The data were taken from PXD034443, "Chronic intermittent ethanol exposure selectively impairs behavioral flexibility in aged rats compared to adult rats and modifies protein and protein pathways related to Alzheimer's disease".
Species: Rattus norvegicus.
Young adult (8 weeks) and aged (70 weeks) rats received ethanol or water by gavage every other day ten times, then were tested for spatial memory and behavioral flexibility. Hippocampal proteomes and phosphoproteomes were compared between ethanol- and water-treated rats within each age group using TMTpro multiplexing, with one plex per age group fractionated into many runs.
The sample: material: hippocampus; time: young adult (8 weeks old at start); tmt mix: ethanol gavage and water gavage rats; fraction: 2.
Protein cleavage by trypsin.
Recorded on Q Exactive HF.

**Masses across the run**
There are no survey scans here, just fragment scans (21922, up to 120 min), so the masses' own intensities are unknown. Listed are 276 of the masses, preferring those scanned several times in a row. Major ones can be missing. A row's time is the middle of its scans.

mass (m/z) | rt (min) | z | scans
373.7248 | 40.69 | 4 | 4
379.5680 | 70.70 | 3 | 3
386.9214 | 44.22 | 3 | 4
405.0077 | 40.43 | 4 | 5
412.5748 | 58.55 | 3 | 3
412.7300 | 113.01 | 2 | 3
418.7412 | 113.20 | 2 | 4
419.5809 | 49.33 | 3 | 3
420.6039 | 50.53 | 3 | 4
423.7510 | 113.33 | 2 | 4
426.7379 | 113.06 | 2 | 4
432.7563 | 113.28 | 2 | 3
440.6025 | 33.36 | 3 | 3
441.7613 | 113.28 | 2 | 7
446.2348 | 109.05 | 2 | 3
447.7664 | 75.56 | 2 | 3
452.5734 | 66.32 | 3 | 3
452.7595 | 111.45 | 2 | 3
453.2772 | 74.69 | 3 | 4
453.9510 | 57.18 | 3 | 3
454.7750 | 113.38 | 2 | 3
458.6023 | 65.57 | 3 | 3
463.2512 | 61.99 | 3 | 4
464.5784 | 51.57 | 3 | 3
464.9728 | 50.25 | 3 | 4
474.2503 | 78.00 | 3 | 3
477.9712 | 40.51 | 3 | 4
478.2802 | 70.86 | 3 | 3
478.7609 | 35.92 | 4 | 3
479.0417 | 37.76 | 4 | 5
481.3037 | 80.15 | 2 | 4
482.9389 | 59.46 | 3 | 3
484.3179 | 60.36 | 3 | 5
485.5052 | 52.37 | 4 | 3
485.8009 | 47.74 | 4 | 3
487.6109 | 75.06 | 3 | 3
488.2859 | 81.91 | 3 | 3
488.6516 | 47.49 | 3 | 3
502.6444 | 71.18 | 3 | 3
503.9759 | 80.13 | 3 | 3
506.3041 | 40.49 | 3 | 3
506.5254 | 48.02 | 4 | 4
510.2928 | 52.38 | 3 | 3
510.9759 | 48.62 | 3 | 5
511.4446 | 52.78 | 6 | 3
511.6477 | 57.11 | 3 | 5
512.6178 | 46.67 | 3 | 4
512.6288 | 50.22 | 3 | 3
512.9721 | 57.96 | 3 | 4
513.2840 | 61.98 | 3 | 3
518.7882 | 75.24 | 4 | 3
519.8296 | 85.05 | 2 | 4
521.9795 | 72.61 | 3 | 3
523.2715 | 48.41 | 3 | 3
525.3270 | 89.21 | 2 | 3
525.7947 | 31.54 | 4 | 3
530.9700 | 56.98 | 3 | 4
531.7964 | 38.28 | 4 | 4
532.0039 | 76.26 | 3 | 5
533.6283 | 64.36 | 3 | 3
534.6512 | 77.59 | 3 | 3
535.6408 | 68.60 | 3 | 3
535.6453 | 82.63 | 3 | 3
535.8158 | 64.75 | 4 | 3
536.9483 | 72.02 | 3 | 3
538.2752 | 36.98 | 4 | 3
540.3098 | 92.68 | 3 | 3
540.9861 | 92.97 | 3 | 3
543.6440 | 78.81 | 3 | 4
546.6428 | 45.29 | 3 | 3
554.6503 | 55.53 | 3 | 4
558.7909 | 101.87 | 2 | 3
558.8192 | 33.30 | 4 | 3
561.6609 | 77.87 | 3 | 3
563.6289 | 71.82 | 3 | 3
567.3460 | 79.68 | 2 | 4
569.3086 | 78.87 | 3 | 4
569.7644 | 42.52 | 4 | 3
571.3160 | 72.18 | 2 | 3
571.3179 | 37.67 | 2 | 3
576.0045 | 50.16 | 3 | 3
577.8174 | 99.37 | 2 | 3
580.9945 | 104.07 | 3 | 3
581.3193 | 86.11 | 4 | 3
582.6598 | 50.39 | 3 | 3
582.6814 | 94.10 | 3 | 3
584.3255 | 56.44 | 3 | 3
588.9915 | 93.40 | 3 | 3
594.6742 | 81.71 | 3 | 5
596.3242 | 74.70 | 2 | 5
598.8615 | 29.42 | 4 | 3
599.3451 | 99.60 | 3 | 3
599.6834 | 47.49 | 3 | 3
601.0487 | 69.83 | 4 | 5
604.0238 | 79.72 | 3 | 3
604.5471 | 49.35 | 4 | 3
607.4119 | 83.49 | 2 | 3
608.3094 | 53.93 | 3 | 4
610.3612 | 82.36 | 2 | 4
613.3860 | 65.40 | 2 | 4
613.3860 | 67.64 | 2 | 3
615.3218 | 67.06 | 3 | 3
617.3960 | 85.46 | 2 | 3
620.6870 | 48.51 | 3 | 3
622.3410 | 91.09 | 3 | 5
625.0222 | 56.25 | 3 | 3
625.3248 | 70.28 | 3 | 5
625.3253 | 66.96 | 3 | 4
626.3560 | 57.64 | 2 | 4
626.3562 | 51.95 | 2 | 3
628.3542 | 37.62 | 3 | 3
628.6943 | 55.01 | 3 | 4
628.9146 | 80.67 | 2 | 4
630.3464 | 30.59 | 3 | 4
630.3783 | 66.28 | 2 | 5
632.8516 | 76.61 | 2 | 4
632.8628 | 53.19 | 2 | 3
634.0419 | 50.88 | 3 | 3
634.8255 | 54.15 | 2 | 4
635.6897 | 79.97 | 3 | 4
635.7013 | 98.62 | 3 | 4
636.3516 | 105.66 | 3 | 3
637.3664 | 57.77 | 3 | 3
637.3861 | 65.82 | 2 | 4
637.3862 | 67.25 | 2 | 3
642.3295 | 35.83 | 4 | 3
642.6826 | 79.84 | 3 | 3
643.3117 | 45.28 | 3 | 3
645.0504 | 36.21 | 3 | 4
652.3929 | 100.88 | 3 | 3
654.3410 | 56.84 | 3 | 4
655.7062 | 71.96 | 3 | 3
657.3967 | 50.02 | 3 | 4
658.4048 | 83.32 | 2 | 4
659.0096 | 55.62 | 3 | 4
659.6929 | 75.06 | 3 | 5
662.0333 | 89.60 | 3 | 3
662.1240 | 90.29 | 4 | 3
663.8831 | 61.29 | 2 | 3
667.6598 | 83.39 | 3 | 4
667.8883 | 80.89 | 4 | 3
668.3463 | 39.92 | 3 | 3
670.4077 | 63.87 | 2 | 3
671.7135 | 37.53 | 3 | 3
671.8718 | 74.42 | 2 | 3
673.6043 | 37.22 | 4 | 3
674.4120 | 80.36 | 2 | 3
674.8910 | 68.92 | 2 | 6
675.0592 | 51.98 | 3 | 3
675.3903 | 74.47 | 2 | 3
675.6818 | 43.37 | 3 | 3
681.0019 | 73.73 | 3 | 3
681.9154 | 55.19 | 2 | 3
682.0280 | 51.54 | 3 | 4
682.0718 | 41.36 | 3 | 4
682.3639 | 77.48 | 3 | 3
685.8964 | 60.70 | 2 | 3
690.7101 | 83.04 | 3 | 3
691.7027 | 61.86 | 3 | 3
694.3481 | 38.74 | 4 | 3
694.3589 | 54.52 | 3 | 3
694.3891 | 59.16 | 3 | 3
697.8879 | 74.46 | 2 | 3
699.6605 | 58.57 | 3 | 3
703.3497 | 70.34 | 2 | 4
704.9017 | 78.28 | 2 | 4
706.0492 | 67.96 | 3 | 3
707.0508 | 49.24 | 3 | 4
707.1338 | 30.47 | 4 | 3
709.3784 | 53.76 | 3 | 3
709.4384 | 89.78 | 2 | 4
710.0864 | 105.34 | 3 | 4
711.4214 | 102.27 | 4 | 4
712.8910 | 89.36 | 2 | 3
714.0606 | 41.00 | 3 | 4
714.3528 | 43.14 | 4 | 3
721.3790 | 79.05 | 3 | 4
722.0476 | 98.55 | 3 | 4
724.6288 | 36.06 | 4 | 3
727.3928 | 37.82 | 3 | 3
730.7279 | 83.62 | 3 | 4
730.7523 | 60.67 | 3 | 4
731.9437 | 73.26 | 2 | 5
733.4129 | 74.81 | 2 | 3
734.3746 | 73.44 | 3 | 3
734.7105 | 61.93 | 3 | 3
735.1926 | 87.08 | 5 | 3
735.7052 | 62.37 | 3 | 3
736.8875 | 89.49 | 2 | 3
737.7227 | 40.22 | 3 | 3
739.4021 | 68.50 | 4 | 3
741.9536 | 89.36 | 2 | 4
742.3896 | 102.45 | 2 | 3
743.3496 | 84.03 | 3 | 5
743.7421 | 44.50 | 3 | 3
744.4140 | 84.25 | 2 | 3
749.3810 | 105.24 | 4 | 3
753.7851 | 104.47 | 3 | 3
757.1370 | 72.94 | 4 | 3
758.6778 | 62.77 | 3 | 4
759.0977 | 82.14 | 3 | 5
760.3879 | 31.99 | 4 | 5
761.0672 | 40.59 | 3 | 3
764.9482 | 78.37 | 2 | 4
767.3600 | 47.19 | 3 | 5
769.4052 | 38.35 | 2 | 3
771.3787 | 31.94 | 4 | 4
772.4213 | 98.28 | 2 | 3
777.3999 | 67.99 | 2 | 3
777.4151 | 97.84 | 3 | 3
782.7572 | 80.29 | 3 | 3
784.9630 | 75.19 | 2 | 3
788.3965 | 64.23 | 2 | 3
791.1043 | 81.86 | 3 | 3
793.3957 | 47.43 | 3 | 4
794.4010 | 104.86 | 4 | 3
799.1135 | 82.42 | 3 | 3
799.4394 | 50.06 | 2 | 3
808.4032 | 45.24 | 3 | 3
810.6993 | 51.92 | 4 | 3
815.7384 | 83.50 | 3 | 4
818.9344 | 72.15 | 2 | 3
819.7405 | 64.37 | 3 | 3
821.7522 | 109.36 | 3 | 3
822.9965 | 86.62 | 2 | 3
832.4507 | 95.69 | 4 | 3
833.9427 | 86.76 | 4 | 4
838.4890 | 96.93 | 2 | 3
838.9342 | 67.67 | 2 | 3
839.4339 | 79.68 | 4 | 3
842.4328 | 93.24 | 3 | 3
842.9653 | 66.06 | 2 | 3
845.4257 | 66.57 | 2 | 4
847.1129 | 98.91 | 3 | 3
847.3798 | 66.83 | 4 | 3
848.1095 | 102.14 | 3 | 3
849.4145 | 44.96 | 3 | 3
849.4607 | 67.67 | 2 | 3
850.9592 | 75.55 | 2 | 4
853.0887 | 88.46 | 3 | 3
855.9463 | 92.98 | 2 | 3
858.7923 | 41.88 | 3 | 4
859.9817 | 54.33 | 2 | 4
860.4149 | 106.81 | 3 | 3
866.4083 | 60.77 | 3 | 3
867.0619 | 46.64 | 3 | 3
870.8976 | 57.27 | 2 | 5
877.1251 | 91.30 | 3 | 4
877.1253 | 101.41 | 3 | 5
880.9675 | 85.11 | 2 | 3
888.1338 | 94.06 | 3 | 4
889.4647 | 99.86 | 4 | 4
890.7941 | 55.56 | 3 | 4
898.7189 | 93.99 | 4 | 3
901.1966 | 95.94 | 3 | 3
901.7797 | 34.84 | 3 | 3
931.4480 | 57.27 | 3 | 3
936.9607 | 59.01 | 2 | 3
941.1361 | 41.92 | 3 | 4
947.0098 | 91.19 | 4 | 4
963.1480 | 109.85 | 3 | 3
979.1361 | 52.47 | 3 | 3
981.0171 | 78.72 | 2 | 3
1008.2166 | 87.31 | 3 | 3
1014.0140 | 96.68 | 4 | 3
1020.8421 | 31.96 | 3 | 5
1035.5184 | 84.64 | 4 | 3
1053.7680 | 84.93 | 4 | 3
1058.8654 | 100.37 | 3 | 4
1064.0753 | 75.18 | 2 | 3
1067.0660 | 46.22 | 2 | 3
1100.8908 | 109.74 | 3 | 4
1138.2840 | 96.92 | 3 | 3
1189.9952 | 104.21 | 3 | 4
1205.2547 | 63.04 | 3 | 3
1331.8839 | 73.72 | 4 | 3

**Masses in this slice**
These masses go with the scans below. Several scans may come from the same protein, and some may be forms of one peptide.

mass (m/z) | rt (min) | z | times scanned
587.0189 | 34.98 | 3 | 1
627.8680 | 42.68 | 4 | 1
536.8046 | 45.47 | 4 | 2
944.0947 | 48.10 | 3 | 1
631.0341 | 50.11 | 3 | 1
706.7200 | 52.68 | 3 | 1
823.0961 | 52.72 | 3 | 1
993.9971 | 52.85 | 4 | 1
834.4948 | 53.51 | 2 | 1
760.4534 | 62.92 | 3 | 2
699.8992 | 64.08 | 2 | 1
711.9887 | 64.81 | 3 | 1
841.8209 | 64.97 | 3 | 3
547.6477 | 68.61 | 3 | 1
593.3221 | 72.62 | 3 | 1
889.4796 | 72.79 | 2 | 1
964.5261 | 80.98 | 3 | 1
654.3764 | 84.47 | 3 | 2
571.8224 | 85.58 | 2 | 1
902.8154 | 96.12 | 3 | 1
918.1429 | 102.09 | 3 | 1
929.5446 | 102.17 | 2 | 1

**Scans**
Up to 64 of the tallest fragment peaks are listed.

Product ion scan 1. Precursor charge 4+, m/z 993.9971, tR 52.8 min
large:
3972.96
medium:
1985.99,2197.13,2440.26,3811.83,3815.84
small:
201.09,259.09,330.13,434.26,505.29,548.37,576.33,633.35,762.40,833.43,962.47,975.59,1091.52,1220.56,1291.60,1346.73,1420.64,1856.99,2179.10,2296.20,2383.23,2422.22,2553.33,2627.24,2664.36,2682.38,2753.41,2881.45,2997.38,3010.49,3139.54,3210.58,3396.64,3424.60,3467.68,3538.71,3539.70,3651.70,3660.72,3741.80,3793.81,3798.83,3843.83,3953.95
Call: [TMTpro]-EAAGEAEEEAELGSVPGGERPAGEGQGEPSSRPK[TMTpro]
Estimated probability: 99%
Runners-up: -
Ion assignments:
330.13	internal-EAE
434.26	b1
505.29	b2
548.37	y2
576.33	b3
633.35	b4
762.40	b5
833.43	b6
962.47	b7
975.59	y6
1091.52	b8
1220.56	b9
1291.60	b10
1346.73	y10
1420.64	b11
1856.99	y15
2179.10	y19-18
2197.13	y19
2296.20	y20
2383.23	y21
2422.22	y22-18
2440.26	y22
2553.33	y23
2627.24	b24
2664.36	y24-18
2682.38	y24
2753.41	y25
3539.70	y33
3972.96	p

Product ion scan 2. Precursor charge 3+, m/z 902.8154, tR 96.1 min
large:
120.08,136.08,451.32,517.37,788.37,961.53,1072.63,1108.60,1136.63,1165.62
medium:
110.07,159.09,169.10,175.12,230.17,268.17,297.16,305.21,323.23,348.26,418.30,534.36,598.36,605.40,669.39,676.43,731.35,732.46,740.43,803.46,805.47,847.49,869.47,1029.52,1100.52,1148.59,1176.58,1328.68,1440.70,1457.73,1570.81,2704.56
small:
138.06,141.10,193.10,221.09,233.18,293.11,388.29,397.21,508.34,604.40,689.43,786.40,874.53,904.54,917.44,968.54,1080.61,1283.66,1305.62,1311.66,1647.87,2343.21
Call: [TMTpro]-LVSQDNFGYELPAVEAAM[Oxidation]K[TMTpro]
Estimated probability: 99%
Runners-up: -
Ion assignments:
120.08	imm. F
136.08	imm. Y
141.10	internal-PA-28
169.10	internal-PA
193.10	internal-GY-28
221.09	internal-GY
268.17	internal-PAV
293.11	internal-YE
305.21	whole tag
397.21	internal-PAVE
418.30	b1
451.32	y1
517.37	b2
534.36	y2-64
598.36	y2
604.40	b3
605.40	y3-64
669.39	y3
676.43	y4-64
732.46	b4
740.43	y4
805.47	y5-64
847.49	b5
869.47	y5
904.54	y6-64
961.53	b6
968.54	y6
1072.63	y8-64
1080.61	a7
1108.60	b7
1136.63	y8
1148.59	b8-17
1165.62	b8
1311.66	b9-17
1328.68	b9
1440.70	b10-17
1457.73	b10
1570.81	b11

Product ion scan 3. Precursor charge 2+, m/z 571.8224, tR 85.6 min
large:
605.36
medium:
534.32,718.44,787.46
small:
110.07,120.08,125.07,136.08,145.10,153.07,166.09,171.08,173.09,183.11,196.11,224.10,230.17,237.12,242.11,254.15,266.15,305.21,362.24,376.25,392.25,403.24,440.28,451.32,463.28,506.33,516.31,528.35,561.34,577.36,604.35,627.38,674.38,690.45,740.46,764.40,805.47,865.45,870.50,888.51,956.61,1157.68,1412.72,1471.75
Call: [TMTpro]-GTAALSTAF
Estimated probability: 99%
Runners-up: -
Ion assignments:
120.08	imm. F
145.10	internal-TA-28
166.09	y1
173.09	internal-TA
237.12	y2
305.21	whole tag
362.24	b1
463.28	b2
506.33	a3
516.31	b3-18
534.32	b3
577.36	a4
605.36	b4
690.45	a5
718.44	b5
787.46	b6-18
805.47	b6
888.51	b7-18

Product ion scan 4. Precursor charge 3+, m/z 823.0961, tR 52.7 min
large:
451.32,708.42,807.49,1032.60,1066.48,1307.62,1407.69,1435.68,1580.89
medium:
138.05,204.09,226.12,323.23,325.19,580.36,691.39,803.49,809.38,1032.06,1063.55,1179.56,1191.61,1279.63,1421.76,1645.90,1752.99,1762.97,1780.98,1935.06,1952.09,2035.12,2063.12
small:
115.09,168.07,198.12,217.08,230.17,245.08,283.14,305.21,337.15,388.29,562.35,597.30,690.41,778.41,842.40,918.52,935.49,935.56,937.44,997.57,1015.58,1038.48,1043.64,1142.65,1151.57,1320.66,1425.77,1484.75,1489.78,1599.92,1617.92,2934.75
Call: DEPVRPDQELQQPQVQEK[TMTpro]
Estimated probability: 99%
Runners-up: -
Ion assignments:
198.12	internal-QP-28
217.08	a2
226.12	internal-QP
245.08	b2
305.21	whole tag
325.19	internal-PQV
451.32	y1
562.35	y2-18
580.36	y2
597.30	b5
690.41	y3-18
691.39	y3-17
708.42	y3
807.49	y4
809.38	b7
918.52	y5-17
935.56	y5
937.44	b8
1015.58	y6-17
1032.60	y6
1038.48	a9
1066.48	b9
1142.65	y7-18
1151.57	a10
1179.56	b10
1279.63	a11
1307.62	b11
1407.69	a12
1435.68	b12

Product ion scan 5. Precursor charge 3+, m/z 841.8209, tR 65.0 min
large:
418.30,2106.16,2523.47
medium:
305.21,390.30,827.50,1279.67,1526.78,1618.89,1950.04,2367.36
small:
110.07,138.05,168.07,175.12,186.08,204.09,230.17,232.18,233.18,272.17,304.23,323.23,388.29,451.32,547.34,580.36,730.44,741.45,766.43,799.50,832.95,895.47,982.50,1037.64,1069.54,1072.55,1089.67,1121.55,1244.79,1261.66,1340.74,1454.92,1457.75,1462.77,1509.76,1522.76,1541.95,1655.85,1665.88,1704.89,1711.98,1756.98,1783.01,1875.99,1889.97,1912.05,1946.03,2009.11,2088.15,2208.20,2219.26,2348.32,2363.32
Call: [TMTpro]-LPPEAK[TMTpro]PLSSEGEEK[TMTpro]
Estimated probability: 99%
Runners-up: -
Ion assignments:
305.21	whole tag
390.30	a1
418.30	b1
451.32	y1
580.36	y2
730.44	internal-PEAK[TMTpro]
741.45	b4
766.43	y4
827.50	internal-PPEAK[TMTpro]
895.47	y5
982.50	y6
1069.54	y7
1244.79	b6
1261.66	y9-18
1279.67	y9
1454.92	b8
1541.95	b9
1711.98	y10
1783.01	y11
1912.05	y12
2009.11	y13
2088.15	y14-18
2106.16	y14

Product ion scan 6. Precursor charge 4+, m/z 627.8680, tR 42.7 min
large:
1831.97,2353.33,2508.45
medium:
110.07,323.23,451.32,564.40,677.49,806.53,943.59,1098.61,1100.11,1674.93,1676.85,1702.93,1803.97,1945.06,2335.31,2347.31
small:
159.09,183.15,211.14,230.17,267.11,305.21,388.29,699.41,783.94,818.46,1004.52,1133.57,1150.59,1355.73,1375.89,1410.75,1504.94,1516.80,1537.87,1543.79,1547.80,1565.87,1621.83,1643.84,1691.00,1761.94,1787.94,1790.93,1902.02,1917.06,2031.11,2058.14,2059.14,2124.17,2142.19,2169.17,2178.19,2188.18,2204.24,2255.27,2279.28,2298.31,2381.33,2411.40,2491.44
Call: [TMTpro]-PLSSEGEEK[TMTpro]HEILK[TMTpro]
Estimated probability: 99%
Runners-up: -
Ion assignments:
110.07	imm. H
305.21	whole tag
451.32	y1
564.40	y2
677.49	y3
699.41	internal-EK[TMTpro]H
806.53	y4
818.46	b5
943.59	y5
1004.52	b7
1133.57	b8
1375.89	y6
1504.94	y7
1537.87	a9
1565.87	b9
1674.93	a10
1691.00	y9
1702.93	b10
1803.97	a11
1831.97	b11
1917.06	a12
1945.06	b12
2058.14	b13
2059.14	b13 M+1
2508.45	p

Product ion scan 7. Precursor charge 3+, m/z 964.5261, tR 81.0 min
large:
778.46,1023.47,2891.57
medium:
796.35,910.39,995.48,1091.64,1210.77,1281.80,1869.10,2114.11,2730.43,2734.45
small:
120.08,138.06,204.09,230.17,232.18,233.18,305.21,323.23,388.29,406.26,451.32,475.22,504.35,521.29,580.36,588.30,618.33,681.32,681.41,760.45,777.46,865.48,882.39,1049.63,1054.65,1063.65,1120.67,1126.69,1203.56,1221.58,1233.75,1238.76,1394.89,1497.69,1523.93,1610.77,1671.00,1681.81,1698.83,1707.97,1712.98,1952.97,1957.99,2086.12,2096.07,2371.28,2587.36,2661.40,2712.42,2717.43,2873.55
Call: [TMTpro]-TDC[Carbamidomethyl]DNLPTFEIAK[TMTpro]PTEK[TMTpro]
Estimated probability: 99%
Runners-up: -
Ion assignments:
120.08	imm. F
305.21	whole tag
406.26	b1
451.32	y1
475.22	internal-PTFE
504.35	internal-AK[TMTpro]
521.29	b2
580.36	y2
588.30	internal-PTFEI
681.32	b3
681.41	y3
760.45	y4-18
778.46	y4
796.35	b4
882.39	a5
910.39	b5
995.48	a6
1023.47	b6
1203.56	b8-18
1210.77	y5
1221.58	b8
1281.80	y6
1394.89	y7
1497.69	b10
1523.93	y8
1610.77	b11
1671.00	y9
1681.81	b12
1869.10	y11
2086.12	a13
2114.11	b13
2371.28	y15
2891.57	p

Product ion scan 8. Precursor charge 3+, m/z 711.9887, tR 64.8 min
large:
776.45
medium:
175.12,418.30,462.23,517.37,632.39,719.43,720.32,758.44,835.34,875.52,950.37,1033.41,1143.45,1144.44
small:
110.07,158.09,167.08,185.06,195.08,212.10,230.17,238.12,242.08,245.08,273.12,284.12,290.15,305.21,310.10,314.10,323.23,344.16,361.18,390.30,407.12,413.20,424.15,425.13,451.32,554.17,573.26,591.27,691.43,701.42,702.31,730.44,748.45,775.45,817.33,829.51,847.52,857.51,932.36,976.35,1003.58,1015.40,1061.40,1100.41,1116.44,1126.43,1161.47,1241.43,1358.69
Call: [TMTpro]-IVDSGVQT[Phospho]DDEETADR
Estimated probability: 99%
Runners-up: -
Ion assignments:
158.09	y1-17
175.12	y1
245.08	internal-DE
273.12	y2-17
290.15	y2
305.21	whole tag
344.16	y3-17
361.18	y3
390.30	a1
418.30	b1
462.23	y4
517.37	b2
573.26	y5-18
591.27	y5
632.39	b3
691.43	a4
701.42	b4-18
702.31	y6-18
719.43	b4
720.32	y6
748.45	a5
758.44	b5-18
776.45	b5
817.33	y7-18
835.34	y7
847.52	a6
857.51	b6-18
875.52	b6
932.36	y8-18
950.37	y8
1003.58	b7
1033.41	y9-98
1161.47	y10-98
1241.43	y10-18

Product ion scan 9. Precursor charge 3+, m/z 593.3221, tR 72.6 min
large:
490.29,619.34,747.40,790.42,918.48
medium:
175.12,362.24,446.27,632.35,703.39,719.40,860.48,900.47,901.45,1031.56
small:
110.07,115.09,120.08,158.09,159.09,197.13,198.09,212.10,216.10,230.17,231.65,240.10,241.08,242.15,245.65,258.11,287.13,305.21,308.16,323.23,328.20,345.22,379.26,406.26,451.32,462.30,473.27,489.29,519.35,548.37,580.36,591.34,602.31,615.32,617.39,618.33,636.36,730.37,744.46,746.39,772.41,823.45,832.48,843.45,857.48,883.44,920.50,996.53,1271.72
Call: [TMTpro]-GQEQLQSAWTGLR
Estimated probability: 99%
Runners-up: -
Ion assignments:
158.09	y1-17
159.09	imm. W
175.12	y1
198.09	internal-QS-18
216.10	internal-QS
240.10	internal-QE-18
242.15	internal-QL
258.11	internal-QE
287.13	internal-QSA
305.21	whole tag
328.20	y3-17
345.22	y3
362.24	b1
446.27	y4
462.30	a2
473.27	b2-17
490.29	b2
591.34	a3
602.31	b3-17
615.32	y5-17
619.34	b3
632.35	y5
703.39	y6
719.40	a4
730.37	b4-17
747.40	b4
772.41	y7-18
790.42	y7
832.48	a5
843.45	b5-17
860.48	b5
900.47	y8-18
901.45	y8-17
918.48	y8
1031.56	y9

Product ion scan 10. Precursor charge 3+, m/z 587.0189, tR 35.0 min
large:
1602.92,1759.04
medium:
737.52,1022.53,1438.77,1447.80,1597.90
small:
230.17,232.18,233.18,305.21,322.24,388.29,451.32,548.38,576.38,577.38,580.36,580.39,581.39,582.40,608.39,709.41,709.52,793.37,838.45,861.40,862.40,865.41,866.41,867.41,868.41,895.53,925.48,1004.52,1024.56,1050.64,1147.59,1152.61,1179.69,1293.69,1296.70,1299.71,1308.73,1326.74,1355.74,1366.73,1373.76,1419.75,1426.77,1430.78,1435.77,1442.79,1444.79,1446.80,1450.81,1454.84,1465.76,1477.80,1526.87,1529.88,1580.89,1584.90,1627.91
Call: [TMTpro]-K[TMTpro]PSEEEK[TMTpro]
Estimated probability: 99%
Runners-up: -
Ion assignments:
305.21	whole tag
451.32	y1
580.36	y2
709.41	y3
709.52	a1
737.52	b1
838.45	y4
925.48	y5
1004.52	y6-18
1022.53	y6
1050.64	b4
1179.69	b5
1308.73	b6
1759.04	p

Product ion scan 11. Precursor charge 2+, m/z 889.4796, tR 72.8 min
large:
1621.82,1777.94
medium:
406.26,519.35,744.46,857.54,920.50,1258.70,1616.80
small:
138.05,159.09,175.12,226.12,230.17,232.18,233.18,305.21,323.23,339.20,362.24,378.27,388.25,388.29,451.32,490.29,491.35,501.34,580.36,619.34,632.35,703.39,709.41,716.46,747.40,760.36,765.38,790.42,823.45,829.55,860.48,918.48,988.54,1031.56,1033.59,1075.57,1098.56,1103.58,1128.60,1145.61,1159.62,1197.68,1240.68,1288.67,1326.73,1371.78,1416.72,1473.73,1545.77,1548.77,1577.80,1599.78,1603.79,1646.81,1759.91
The same neutral mass as scan 9, at another charge and at about the same time. The peaks in common include scan 9's b4, b5, y1, y5, y6, y7, y8 and y9.
Call: [TMTpro]-GQEQLQSAWTGLR
Estimated probability: 90%
Runners-up: -
Ion assignments:
159.09	imm. W
175.12	y1
305.21	whole tag
362.24	b1
490.29	b2
619.34	b3
632.35	y5
703.39	y6
747.40	b4
790.42	y7
860.48	b5
918.48	y8
988.54	b6
1031.56	y9
1075.57	b7
1128.60	b8-18
1159.62	y10
1288.67	y11
1416.72	y12
1473.73	b11-17
Likely co-fragmented peptide: [TMTpro]-TLPQLPNEEK[TMTpro], 2+, precursor 889.02. Ions: y1 451.32, b2 519.35, y2 580.36, y3 709.41, b4 744.46, y4 823.45, b5 857.54, y5 920.50, y6 1033.59, b8 1197.68, y8 1258.70, b9 1326.73, y9 1371.78

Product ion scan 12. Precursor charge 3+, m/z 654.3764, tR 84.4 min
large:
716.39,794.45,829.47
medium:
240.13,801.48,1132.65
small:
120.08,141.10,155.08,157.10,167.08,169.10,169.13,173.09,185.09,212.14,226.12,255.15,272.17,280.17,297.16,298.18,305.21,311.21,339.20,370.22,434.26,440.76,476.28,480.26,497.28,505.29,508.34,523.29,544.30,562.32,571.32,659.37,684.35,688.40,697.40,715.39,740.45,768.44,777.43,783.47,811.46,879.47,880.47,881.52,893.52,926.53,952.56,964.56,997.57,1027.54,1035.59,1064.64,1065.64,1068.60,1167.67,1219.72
Call: [TMTpro]-EAGPGLPAAVPSLPQPR
Estimated probability: 99%
Runners-up: -
Ion assignments:
141.10	internal-PA-28
155.08	internal-GP
157.10	internal-PS-28
167.08	internal-PS-18
169.10	internal-PA
185.09	internal-PS
226.12	internal-PQ
240.13	internal-PAA
255.15	y2-17
272.17	y2
280.17	internal-PSL-18
298.18	internal-PSL
305.21	whole tag
339.20	internal-LPQ
434.26	b1
480.26	y4-17
497.28	y4
505.29	b2
523.29	internal-PSLPQ
544.30	b3-18
562.32	b3
659.37	b4
688.40	a5
697.40	y6
716.39	b5
777.43	y7-17
794.45	y7
801.48	a6
811.46	b6-18
829.47	b6
893.52	y8
926.53	b7
964.56	y9
997.57	b8
1035.59	y10
1068.60	b9
1132.65	y11
1167.67	b10

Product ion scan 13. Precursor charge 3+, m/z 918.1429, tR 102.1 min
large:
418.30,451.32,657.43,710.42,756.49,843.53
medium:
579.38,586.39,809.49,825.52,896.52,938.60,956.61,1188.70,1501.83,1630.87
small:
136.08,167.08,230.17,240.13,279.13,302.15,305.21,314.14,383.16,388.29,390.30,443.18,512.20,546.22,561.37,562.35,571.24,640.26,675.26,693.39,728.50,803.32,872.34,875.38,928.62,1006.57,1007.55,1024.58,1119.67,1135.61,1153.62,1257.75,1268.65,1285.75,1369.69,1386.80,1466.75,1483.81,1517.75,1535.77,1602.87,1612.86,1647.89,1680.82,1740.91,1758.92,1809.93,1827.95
Call: [TMTpro]-LPAAVSLYS[Phospho]PTDEQSVMQK[TMTpro]
Estimated probability: 99%
Runners-up: -
Ion assignments:
136.08	imm. Y
240.13	internal-PAA
305.21	whole tag
314.14	internal-PTD
390.30	a1
418.30	b1
443.18	internal-PTDE
451.32	y1
561.37	y2-18
562.35	y2-17
571.24	internal-PTDEQ
579.38	y2
586.39	b3
657.43	b4
693.39	y3-17
710.42	y3
728.50	a5
756.49	b5
809.49	y4
825.52	b6-18
843.53	b6
896.52	y5
928.62	a7
938.60	b7-18
956.61	b7
1006.57	y6-18
1007.55	y6-17
1024.58	y6
1119.67	b8
1135.61	y7-18
1153.62	y7
1188.70	b9-98
1268.65	y8
1285.75	b10-98
1369.69	y9
1386.80	b11-98
1466.75	y10
1501.83	b12-98
1535.77	y11-98
1630.87	b13-98
1758.92	b14-98

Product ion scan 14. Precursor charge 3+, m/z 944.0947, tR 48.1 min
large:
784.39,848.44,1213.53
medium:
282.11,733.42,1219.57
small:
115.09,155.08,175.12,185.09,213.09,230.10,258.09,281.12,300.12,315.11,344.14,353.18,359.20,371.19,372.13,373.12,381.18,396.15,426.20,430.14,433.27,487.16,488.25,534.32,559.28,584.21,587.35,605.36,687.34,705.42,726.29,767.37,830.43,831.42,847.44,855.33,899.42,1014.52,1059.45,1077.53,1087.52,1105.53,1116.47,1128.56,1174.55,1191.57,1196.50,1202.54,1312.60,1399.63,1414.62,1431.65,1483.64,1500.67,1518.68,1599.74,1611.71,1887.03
Call: [TMTpro]-QTAQDPC[Carbamidomethyl]NPDSVPGC[Carbamidomethyl]DPGAAEPSR
Estimated probability: 99%
Runners-up: -
Ion assignments:
155.08	internal-PG
175.12	y1
185.09	internal-PS
213.09	internal-DP
230.10	internal-PC[Carbamidomethyl]-28
258.09	internal-PC[Carbamidomethyl]
282.11	internal-PDS-18
300.12	internal-PDS
315.11	internal-PGC[Carbamidomethyl]
359.20	y3
372.13	internal-PC[Carbamidomethyl]N
373.12	internal-DPC[Carbamidomethyl]
426.20	internal-PGAAE
430.14	internal-PGC[Carbamidomethyl]D
433.27	b1
487.16	internal-DPC[Carbamidomethyl]N
488.25	y4
534.32	b2
559.28	y5
584.21	internal-PC[Carbamidomethyl]NPD
587.35	b3-18
605.36	b3
687.34	y7
705.42	a4
733.42	b4
767.37	y8-17
784.39	y8
830.43	b5-18
831.42	b5-17
848.44	b5
899.42	y9
1059.45	y10
1077.53	a7
1087.52	b7-18
1105.53	b7
1116.47	y11
1191.57	a8
1196.50	y12-17
1202.54	b8-17
1213.53	y12
1219.57	b8
1312.60	y13
1399.63	y14
1414.62	b10-17
1431.65	b10
1500.67	b11-18
1518.68	b11
1599.74	b12-18
1611.71	y16

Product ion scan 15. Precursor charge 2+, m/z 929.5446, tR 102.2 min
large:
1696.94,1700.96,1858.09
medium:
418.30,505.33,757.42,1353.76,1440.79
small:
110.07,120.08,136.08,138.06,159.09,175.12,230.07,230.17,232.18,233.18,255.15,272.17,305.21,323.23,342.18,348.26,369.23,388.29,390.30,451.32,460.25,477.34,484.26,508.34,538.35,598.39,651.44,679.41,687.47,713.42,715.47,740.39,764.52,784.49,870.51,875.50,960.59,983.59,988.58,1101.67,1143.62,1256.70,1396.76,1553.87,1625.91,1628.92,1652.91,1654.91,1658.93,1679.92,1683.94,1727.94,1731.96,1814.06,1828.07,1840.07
Call: [TMTpro]-LSPLC[Carbamidomethyl]LIPTVTSPR
Estimated probability: 99%
Runners-up: -
Ion assignments:
175.12	y1
255.15	y2-17
272.17	y2
305.21	whole tag
342.18	y3-17
390.30	a1
418.30	b1
460.25	y4
477.34	a2
484.26	internal-PLC[Carbamidomethyl]L
505.33	b2
687.47	a4
715.47	b4
740.39	y7-17
757.42	y7
870.51	y8
875.50	b5
960.59	a6
983.59	y9
988.58	b6
1101.67	b7
1143.62	y10
1256.70	y11
1353.76	y12
1440.79	y13
1858.09	p

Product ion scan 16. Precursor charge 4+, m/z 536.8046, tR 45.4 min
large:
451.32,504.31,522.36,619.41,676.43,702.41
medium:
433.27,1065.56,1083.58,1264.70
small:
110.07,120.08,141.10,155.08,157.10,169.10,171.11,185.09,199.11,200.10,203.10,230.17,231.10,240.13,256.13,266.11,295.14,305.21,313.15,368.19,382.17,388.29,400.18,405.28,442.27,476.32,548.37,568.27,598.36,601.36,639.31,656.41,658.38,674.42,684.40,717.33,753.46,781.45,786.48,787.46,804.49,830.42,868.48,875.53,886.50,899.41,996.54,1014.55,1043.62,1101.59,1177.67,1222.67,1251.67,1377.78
Call: [TMTpro]-QAPTPSQSPAAQGPAK[TMTpro]
Estimated probability: 99%
Runners-up: -
Ion assignments:
141.10	internal-AP-28
155.08	internal-GP
157.10	internal-PS-28
169.10	internal-AP
171.11	internal-PT-28
185.09	internal-PS
199.11	internal-PT
200.10	internal-AQ
240.13	internal-PAA
256.13	internal-SPA
295.14	internal-PSQ-18
305.21	whole tag
313.15	internal-PSQ
368.19	internal-PAAQ
400.18	internal-PSQS
405.28	a1
433.27	b1
451.32	y1
476.32	a2
504.31	b2
522.36	y2
568.27	internal-PSQSPA
601.36	b3
619.41	y3
674.42	a4
676.43	y4
684.40	b4-18
702.41	b4
781.45	b5-18
787.46	y5-17
804.49	y5
868.48	b6-18
875.53	y6
886.50	b6
996.54	b7-18
1014.55	b7
1043.62	y8
1083.58	b8-18
1101.59	b8
1251.67	b10-18

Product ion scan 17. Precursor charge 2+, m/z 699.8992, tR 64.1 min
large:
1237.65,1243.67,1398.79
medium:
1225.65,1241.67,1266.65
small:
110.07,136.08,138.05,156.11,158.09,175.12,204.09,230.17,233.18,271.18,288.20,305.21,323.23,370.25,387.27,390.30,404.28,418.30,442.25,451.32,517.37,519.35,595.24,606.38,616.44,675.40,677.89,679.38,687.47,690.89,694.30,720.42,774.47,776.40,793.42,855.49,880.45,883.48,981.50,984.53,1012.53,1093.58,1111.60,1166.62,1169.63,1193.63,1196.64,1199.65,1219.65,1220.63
Call: [TMTpro]-ITSNYEVIR
Estimated probability: 99%
Runners-up: -
Ion assignments:
136.08	imm. Y
158.09	y1-17
175.12	y1
271.18	y2-17
288.20	y2
305.21	whole tag
370.25	y3-17
387.27	y3
390.30	a1
418.30	b1
519.35	b2
606.38	b3
679.38	y5
690.89	p-18^2+
720.42	b4
776.40	y6-17
793.42	y6
855.49	a5
880.45	y7
883.48	b5
981.50	y8
984.53	a6
1012.53	b6
1093.58	b7-18
1111.60	b7
1398.79	p

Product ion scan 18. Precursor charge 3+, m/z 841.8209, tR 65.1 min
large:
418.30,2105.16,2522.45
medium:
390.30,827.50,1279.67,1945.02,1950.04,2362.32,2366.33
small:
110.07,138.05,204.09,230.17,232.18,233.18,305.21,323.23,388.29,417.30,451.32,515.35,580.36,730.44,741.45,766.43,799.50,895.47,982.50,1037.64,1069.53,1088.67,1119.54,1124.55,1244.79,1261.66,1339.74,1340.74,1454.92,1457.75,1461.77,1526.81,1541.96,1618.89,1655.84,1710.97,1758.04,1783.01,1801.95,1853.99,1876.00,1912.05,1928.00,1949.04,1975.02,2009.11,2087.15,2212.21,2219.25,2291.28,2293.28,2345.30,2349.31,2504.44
The same precursor as scan 5 and at about the same time. Shared peaks include scan 5's y4, y5, y6, y7, y9, y11, y12 and y13.
Call: [TMTpro]-LPPEAK[TMTpro]PLSSEGEEK[TMTpro]
Estimated probability: 99%
Runners-up: -
Ion assignments:
305.21	whole tag
390.30	a1
418.30	b1
451.32	y1
515.35	b2
580.36	y2
730.44	internal-PEAK[TMTpro]
741.45	b4
766.43	y4
827.50	internal-PPEAK[TMTpro]
895.47	y5
982.50	y6
1069.53	y7
1244.79	b6
1261.66	y9-18
1279.67	y9
1454.92	b8
1541.96	b9
1758.04	b11
1783.01	y11
1912.05	y12
2009.11	y13

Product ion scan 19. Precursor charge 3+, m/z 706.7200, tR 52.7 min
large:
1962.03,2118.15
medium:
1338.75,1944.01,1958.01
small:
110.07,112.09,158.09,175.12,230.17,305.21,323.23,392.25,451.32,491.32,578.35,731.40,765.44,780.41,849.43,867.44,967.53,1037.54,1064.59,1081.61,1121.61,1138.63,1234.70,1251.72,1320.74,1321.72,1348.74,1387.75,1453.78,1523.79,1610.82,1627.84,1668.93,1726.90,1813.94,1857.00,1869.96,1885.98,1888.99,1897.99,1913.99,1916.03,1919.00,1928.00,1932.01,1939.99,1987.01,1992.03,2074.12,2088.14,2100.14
Call: [TMTpro]-SVSSDSLGPPRPALTSSR
Estimated probability: 99%
Runners-up: -
Ion assignments:
112.09	imm. R-17
158.09	y1-17
175.12	y1
305.21	whole tag
392.25	b1
491.32	b2
578.35	b3
731.40	y7
780.41	b5
849.43	b6-18
867.44	b6
967.53	y9-17
1037.54	b8
1064.59	y10-17
1081.61	y10
1121.61	y11-17
1138.63	y11
1234.70	y12-17
1251.72	y12
1320.74	y13-18
1321.72	y13-17
1338.75	y13
1387.75	b11
1453.78	y14
1523.79	y15-17
1610.82	y16-17
1627.84	y16
1668.93	b14
1726.90	y17
1857.00	b16
2118.15	p

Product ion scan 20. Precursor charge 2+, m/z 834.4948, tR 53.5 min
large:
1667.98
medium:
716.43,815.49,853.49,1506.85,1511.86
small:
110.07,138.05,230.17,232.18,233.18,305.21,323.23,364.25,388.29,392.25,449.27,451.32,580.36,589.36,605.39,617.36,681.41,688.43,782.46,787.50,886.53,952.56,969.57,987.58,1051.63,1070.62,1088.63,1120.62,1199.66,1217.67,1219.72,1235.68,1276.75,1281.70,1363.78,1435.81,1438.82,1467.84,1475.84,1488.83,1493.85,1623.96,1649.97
Call: [TMTpro]-SGPAVVATTEK[TMTpro]
Estimated probability: 99%
Runners-up: -
Ion assignments:
305.21	whole tag
364.25	a1
392.25	b1
449.27	b2
451.32	y1
580.36	y2
589.36	a4
617.36	b4
681.41	y3
688.43	a5
716.43	b5
782.46	y4
787.50	a6
815.49	b6
853.49	y5
886.53	b7
952.56	y6
969.57	b8-18
987.58	b8
1051.63	y7
1070.62	b9-18
1088.63	b9
1199.66	b10-18
1217.67	b10
1219.72	y9
1276.75	y10
1667.98	p

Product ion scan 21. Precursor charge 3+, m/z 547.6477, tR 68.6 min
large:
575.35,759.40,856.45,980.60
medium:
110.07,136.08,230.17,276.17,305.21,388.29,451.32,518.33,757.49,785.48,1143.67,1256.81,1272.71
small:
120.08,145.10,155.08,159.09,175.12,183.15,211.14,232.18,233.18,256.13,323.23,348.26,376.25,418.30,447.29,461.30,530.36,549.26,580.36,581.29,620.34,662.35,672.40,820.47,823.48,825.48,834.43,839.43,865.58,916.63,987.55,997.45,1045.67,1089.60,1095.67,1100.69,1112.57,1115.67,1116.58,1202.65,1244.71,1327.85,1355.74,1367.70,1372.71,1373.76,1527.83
Call: [TMTpro]-AAAGPLPPISADTR
Estimated probability: 99%
Runners-up: -
Ion assignments:
175.12	y1
276.17	y2
305.21	whole tag
348.26	a1
376.25	b1
447.29	b2
518.33	b3
549.26	y5
575.35	b4
581.29	internal-PPISAD
662.35	y6
672.40	b5
757.49	a6
759.40	y7
785.48	b6
839.43	y8-17
856.45	y8

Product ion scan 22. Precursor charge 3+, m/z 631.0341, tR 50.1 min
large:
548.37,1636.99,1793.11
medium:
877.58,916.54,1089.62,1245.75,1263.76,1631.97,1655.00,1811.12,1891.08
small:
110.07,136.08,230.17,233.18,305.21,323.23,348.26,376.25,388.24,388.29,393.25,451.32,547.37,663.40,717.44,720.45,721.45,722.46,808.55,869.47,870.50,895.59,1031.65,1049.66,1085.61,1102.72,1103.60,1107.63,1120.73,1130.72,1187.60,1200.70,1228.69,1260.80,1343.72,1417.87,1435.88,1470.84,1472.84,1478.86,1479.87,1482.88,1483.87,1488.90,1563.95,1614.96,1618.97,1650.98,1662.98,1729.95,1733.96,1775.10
Call: [TMTpro]-AK[TMTpro]S[Phospho]PGVDPK[TMTpro]
Estimated probability: 99%
Runners-up: -
Ion assignments:
305.21	whole tag
348.26	a1
376.25	b1
451.32	y1
548.37	y2
663.40	y3
808.55	b2
877.58	b3-98
916.54	y6
1031.65	b5-98
1130.72	b6-98
1200.70	a6
1228.69	b6
1245.75	b7-98
1343.72	b7
1417.87	y8-98
1891.08	p

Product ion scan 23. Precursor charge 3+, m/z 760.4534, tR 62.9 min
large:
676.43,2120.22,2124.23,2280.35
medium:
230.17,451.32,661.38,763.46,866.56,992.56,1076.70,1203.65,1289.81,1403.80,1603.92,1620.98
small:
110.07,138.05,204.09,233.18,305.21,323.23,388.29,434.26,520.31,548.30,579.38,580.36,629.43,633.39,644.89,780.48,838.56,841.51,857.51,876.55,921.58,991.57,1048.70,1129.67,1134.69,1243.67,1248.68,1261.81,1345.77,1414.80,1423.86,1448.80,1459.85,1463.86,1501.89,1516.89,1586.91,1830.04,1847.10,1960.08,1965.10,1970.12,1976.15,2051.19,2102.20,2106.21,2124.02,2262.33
Call: [TMTpro]-EK[TMTpro]PLPDDISPQK[TMTpro]
Estimated probability: 99%
Runners-up: -
Ion assignments:
305.21	whole tag
434.26	b1
451.32	y1
579.38	y2
644.89	b6^2+
676.43	y3
763.46	y4
838.56	a2
866.56	b2
876.55	y5
991.57	y6
1048.70	a4
1076.70	b4
1203.65	y8
1403.80	b7
1516.89	b8
1603.92	b9

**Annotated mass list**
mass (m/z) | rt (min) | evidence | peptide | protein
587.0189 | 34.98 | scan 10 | [TMTpro]-K[TMTpro]PSEEEK[TMTpro] | Pclo
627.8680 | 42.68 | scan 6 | [TMTpro]-PLSSEGEEK[TMTpro]HEILK[TMTpro] | Pclo
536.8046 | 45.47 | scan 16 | [TMTpro]-QAPTPSQSPAAQGPAK[TMTpro] | Pclo
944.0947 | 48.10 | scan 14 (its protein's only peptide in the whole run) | [TMTpro]-QTAQDPC[Carbamidomethyl]NPDSVPGC[Carbamidomethyl]DPGAAEPSR | Nsun2 (rests on one peptide)
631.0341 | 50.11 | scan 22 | [TMTpro]-AK[TMTpro]S[Phospho]PGVDPK[TMTpro] | Pclo
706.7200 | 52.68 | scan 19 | [TMTpro]-SVSSDSLGPPRPALTSSR | Camsap3
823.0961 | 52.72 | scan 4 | DEPVRPDQELQQPQVQEK[TMTpro] | Tp53bp1
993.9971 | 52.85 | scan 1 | [TMTpro]-EAAGEAEEEAELGSVPGGERPAGEGQGEPSSRPK[TMTpro] | Camsap3
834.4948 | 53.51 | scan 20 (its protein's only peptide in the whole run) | [TMTpro]-SGPAVVATTEK[TMTpro] | Fech (rests on one peptide)
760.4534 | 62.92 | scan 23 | [TMTpro]-EK[TMTpro]PLPDDISPQK[TMTpro] | Pclo
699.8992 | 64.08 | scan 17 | [TMTpro]-ITSNYEVIR | Pclo
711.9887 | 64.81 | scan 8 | [TMTpro]-IVDSGVQT[Phospho]DDEETADR | Pclo
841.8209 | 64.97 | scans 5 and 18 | [TMTpro]-LPPEAK[TMTpro]PLSSEGEEK[TMTpro] | Pclo
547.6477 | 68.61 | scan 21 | [TMTpro]-AAAGPLPPISADTR | Pclo
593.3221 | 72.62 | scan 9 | [TMTpro]-GQEQLQSAWTGLR | Sptbn4
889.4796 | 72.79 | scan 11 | [TMTpro]-GQEQLQSAWTGLR | Sptbn4
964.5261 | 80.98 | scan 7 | [TMTpro]-TDC[Carbamidomethyl]DNLPTFEIAK[TMTpro]PTEK[TMTpro] | Cfh
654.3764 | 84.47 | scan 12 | [TMTpro]-EAGPGLPAAVPSLPQPR | Sptbn4
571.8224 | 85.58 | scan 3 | [TMTpro]-GTAALSTAF | a variant or close relative of Pclo
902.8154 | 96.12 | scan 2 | [TMTpro]-LVSQDNFGYELPAVEAAM[Oxidation]K[TMTpro] | Sptbn4
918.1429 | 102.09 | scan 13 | [TMTpro]-LPAAVSLYS[Phospho]PTDEQSVMQK[TMTpro] | Pclo
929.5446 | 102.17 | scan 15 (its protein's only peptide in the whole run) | [TMTpro]-LSPLC[Carbamidomethyl]LIPTVTSPR | Kctd13 (rests on one peptide)

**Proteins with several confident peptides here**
- Scans 1 and 19: 2 peptides of Calmodulin regulated spectrin-associated protein family, member 3 (Camsap3, A0A8I6AHT4). These scans cover residues 457-474 and 674-707 of its 1281 residues.
- Scans 2, 9, 11 and 12: 3 peptides of Spectrin, beta, non-erythrocytic 4 (Sptbn4, A0A0G2K677). These scans cover residues 500-518, 1639-1651 and 2378-2394 of its 2609 residues.
- Scans 3, 5, 6, 8, 10, 13, 16, 17, 18, 21, 22 and 23: 11 peptides of Protein piccolo (Pclo, Q9JKS6) or of its close relatives.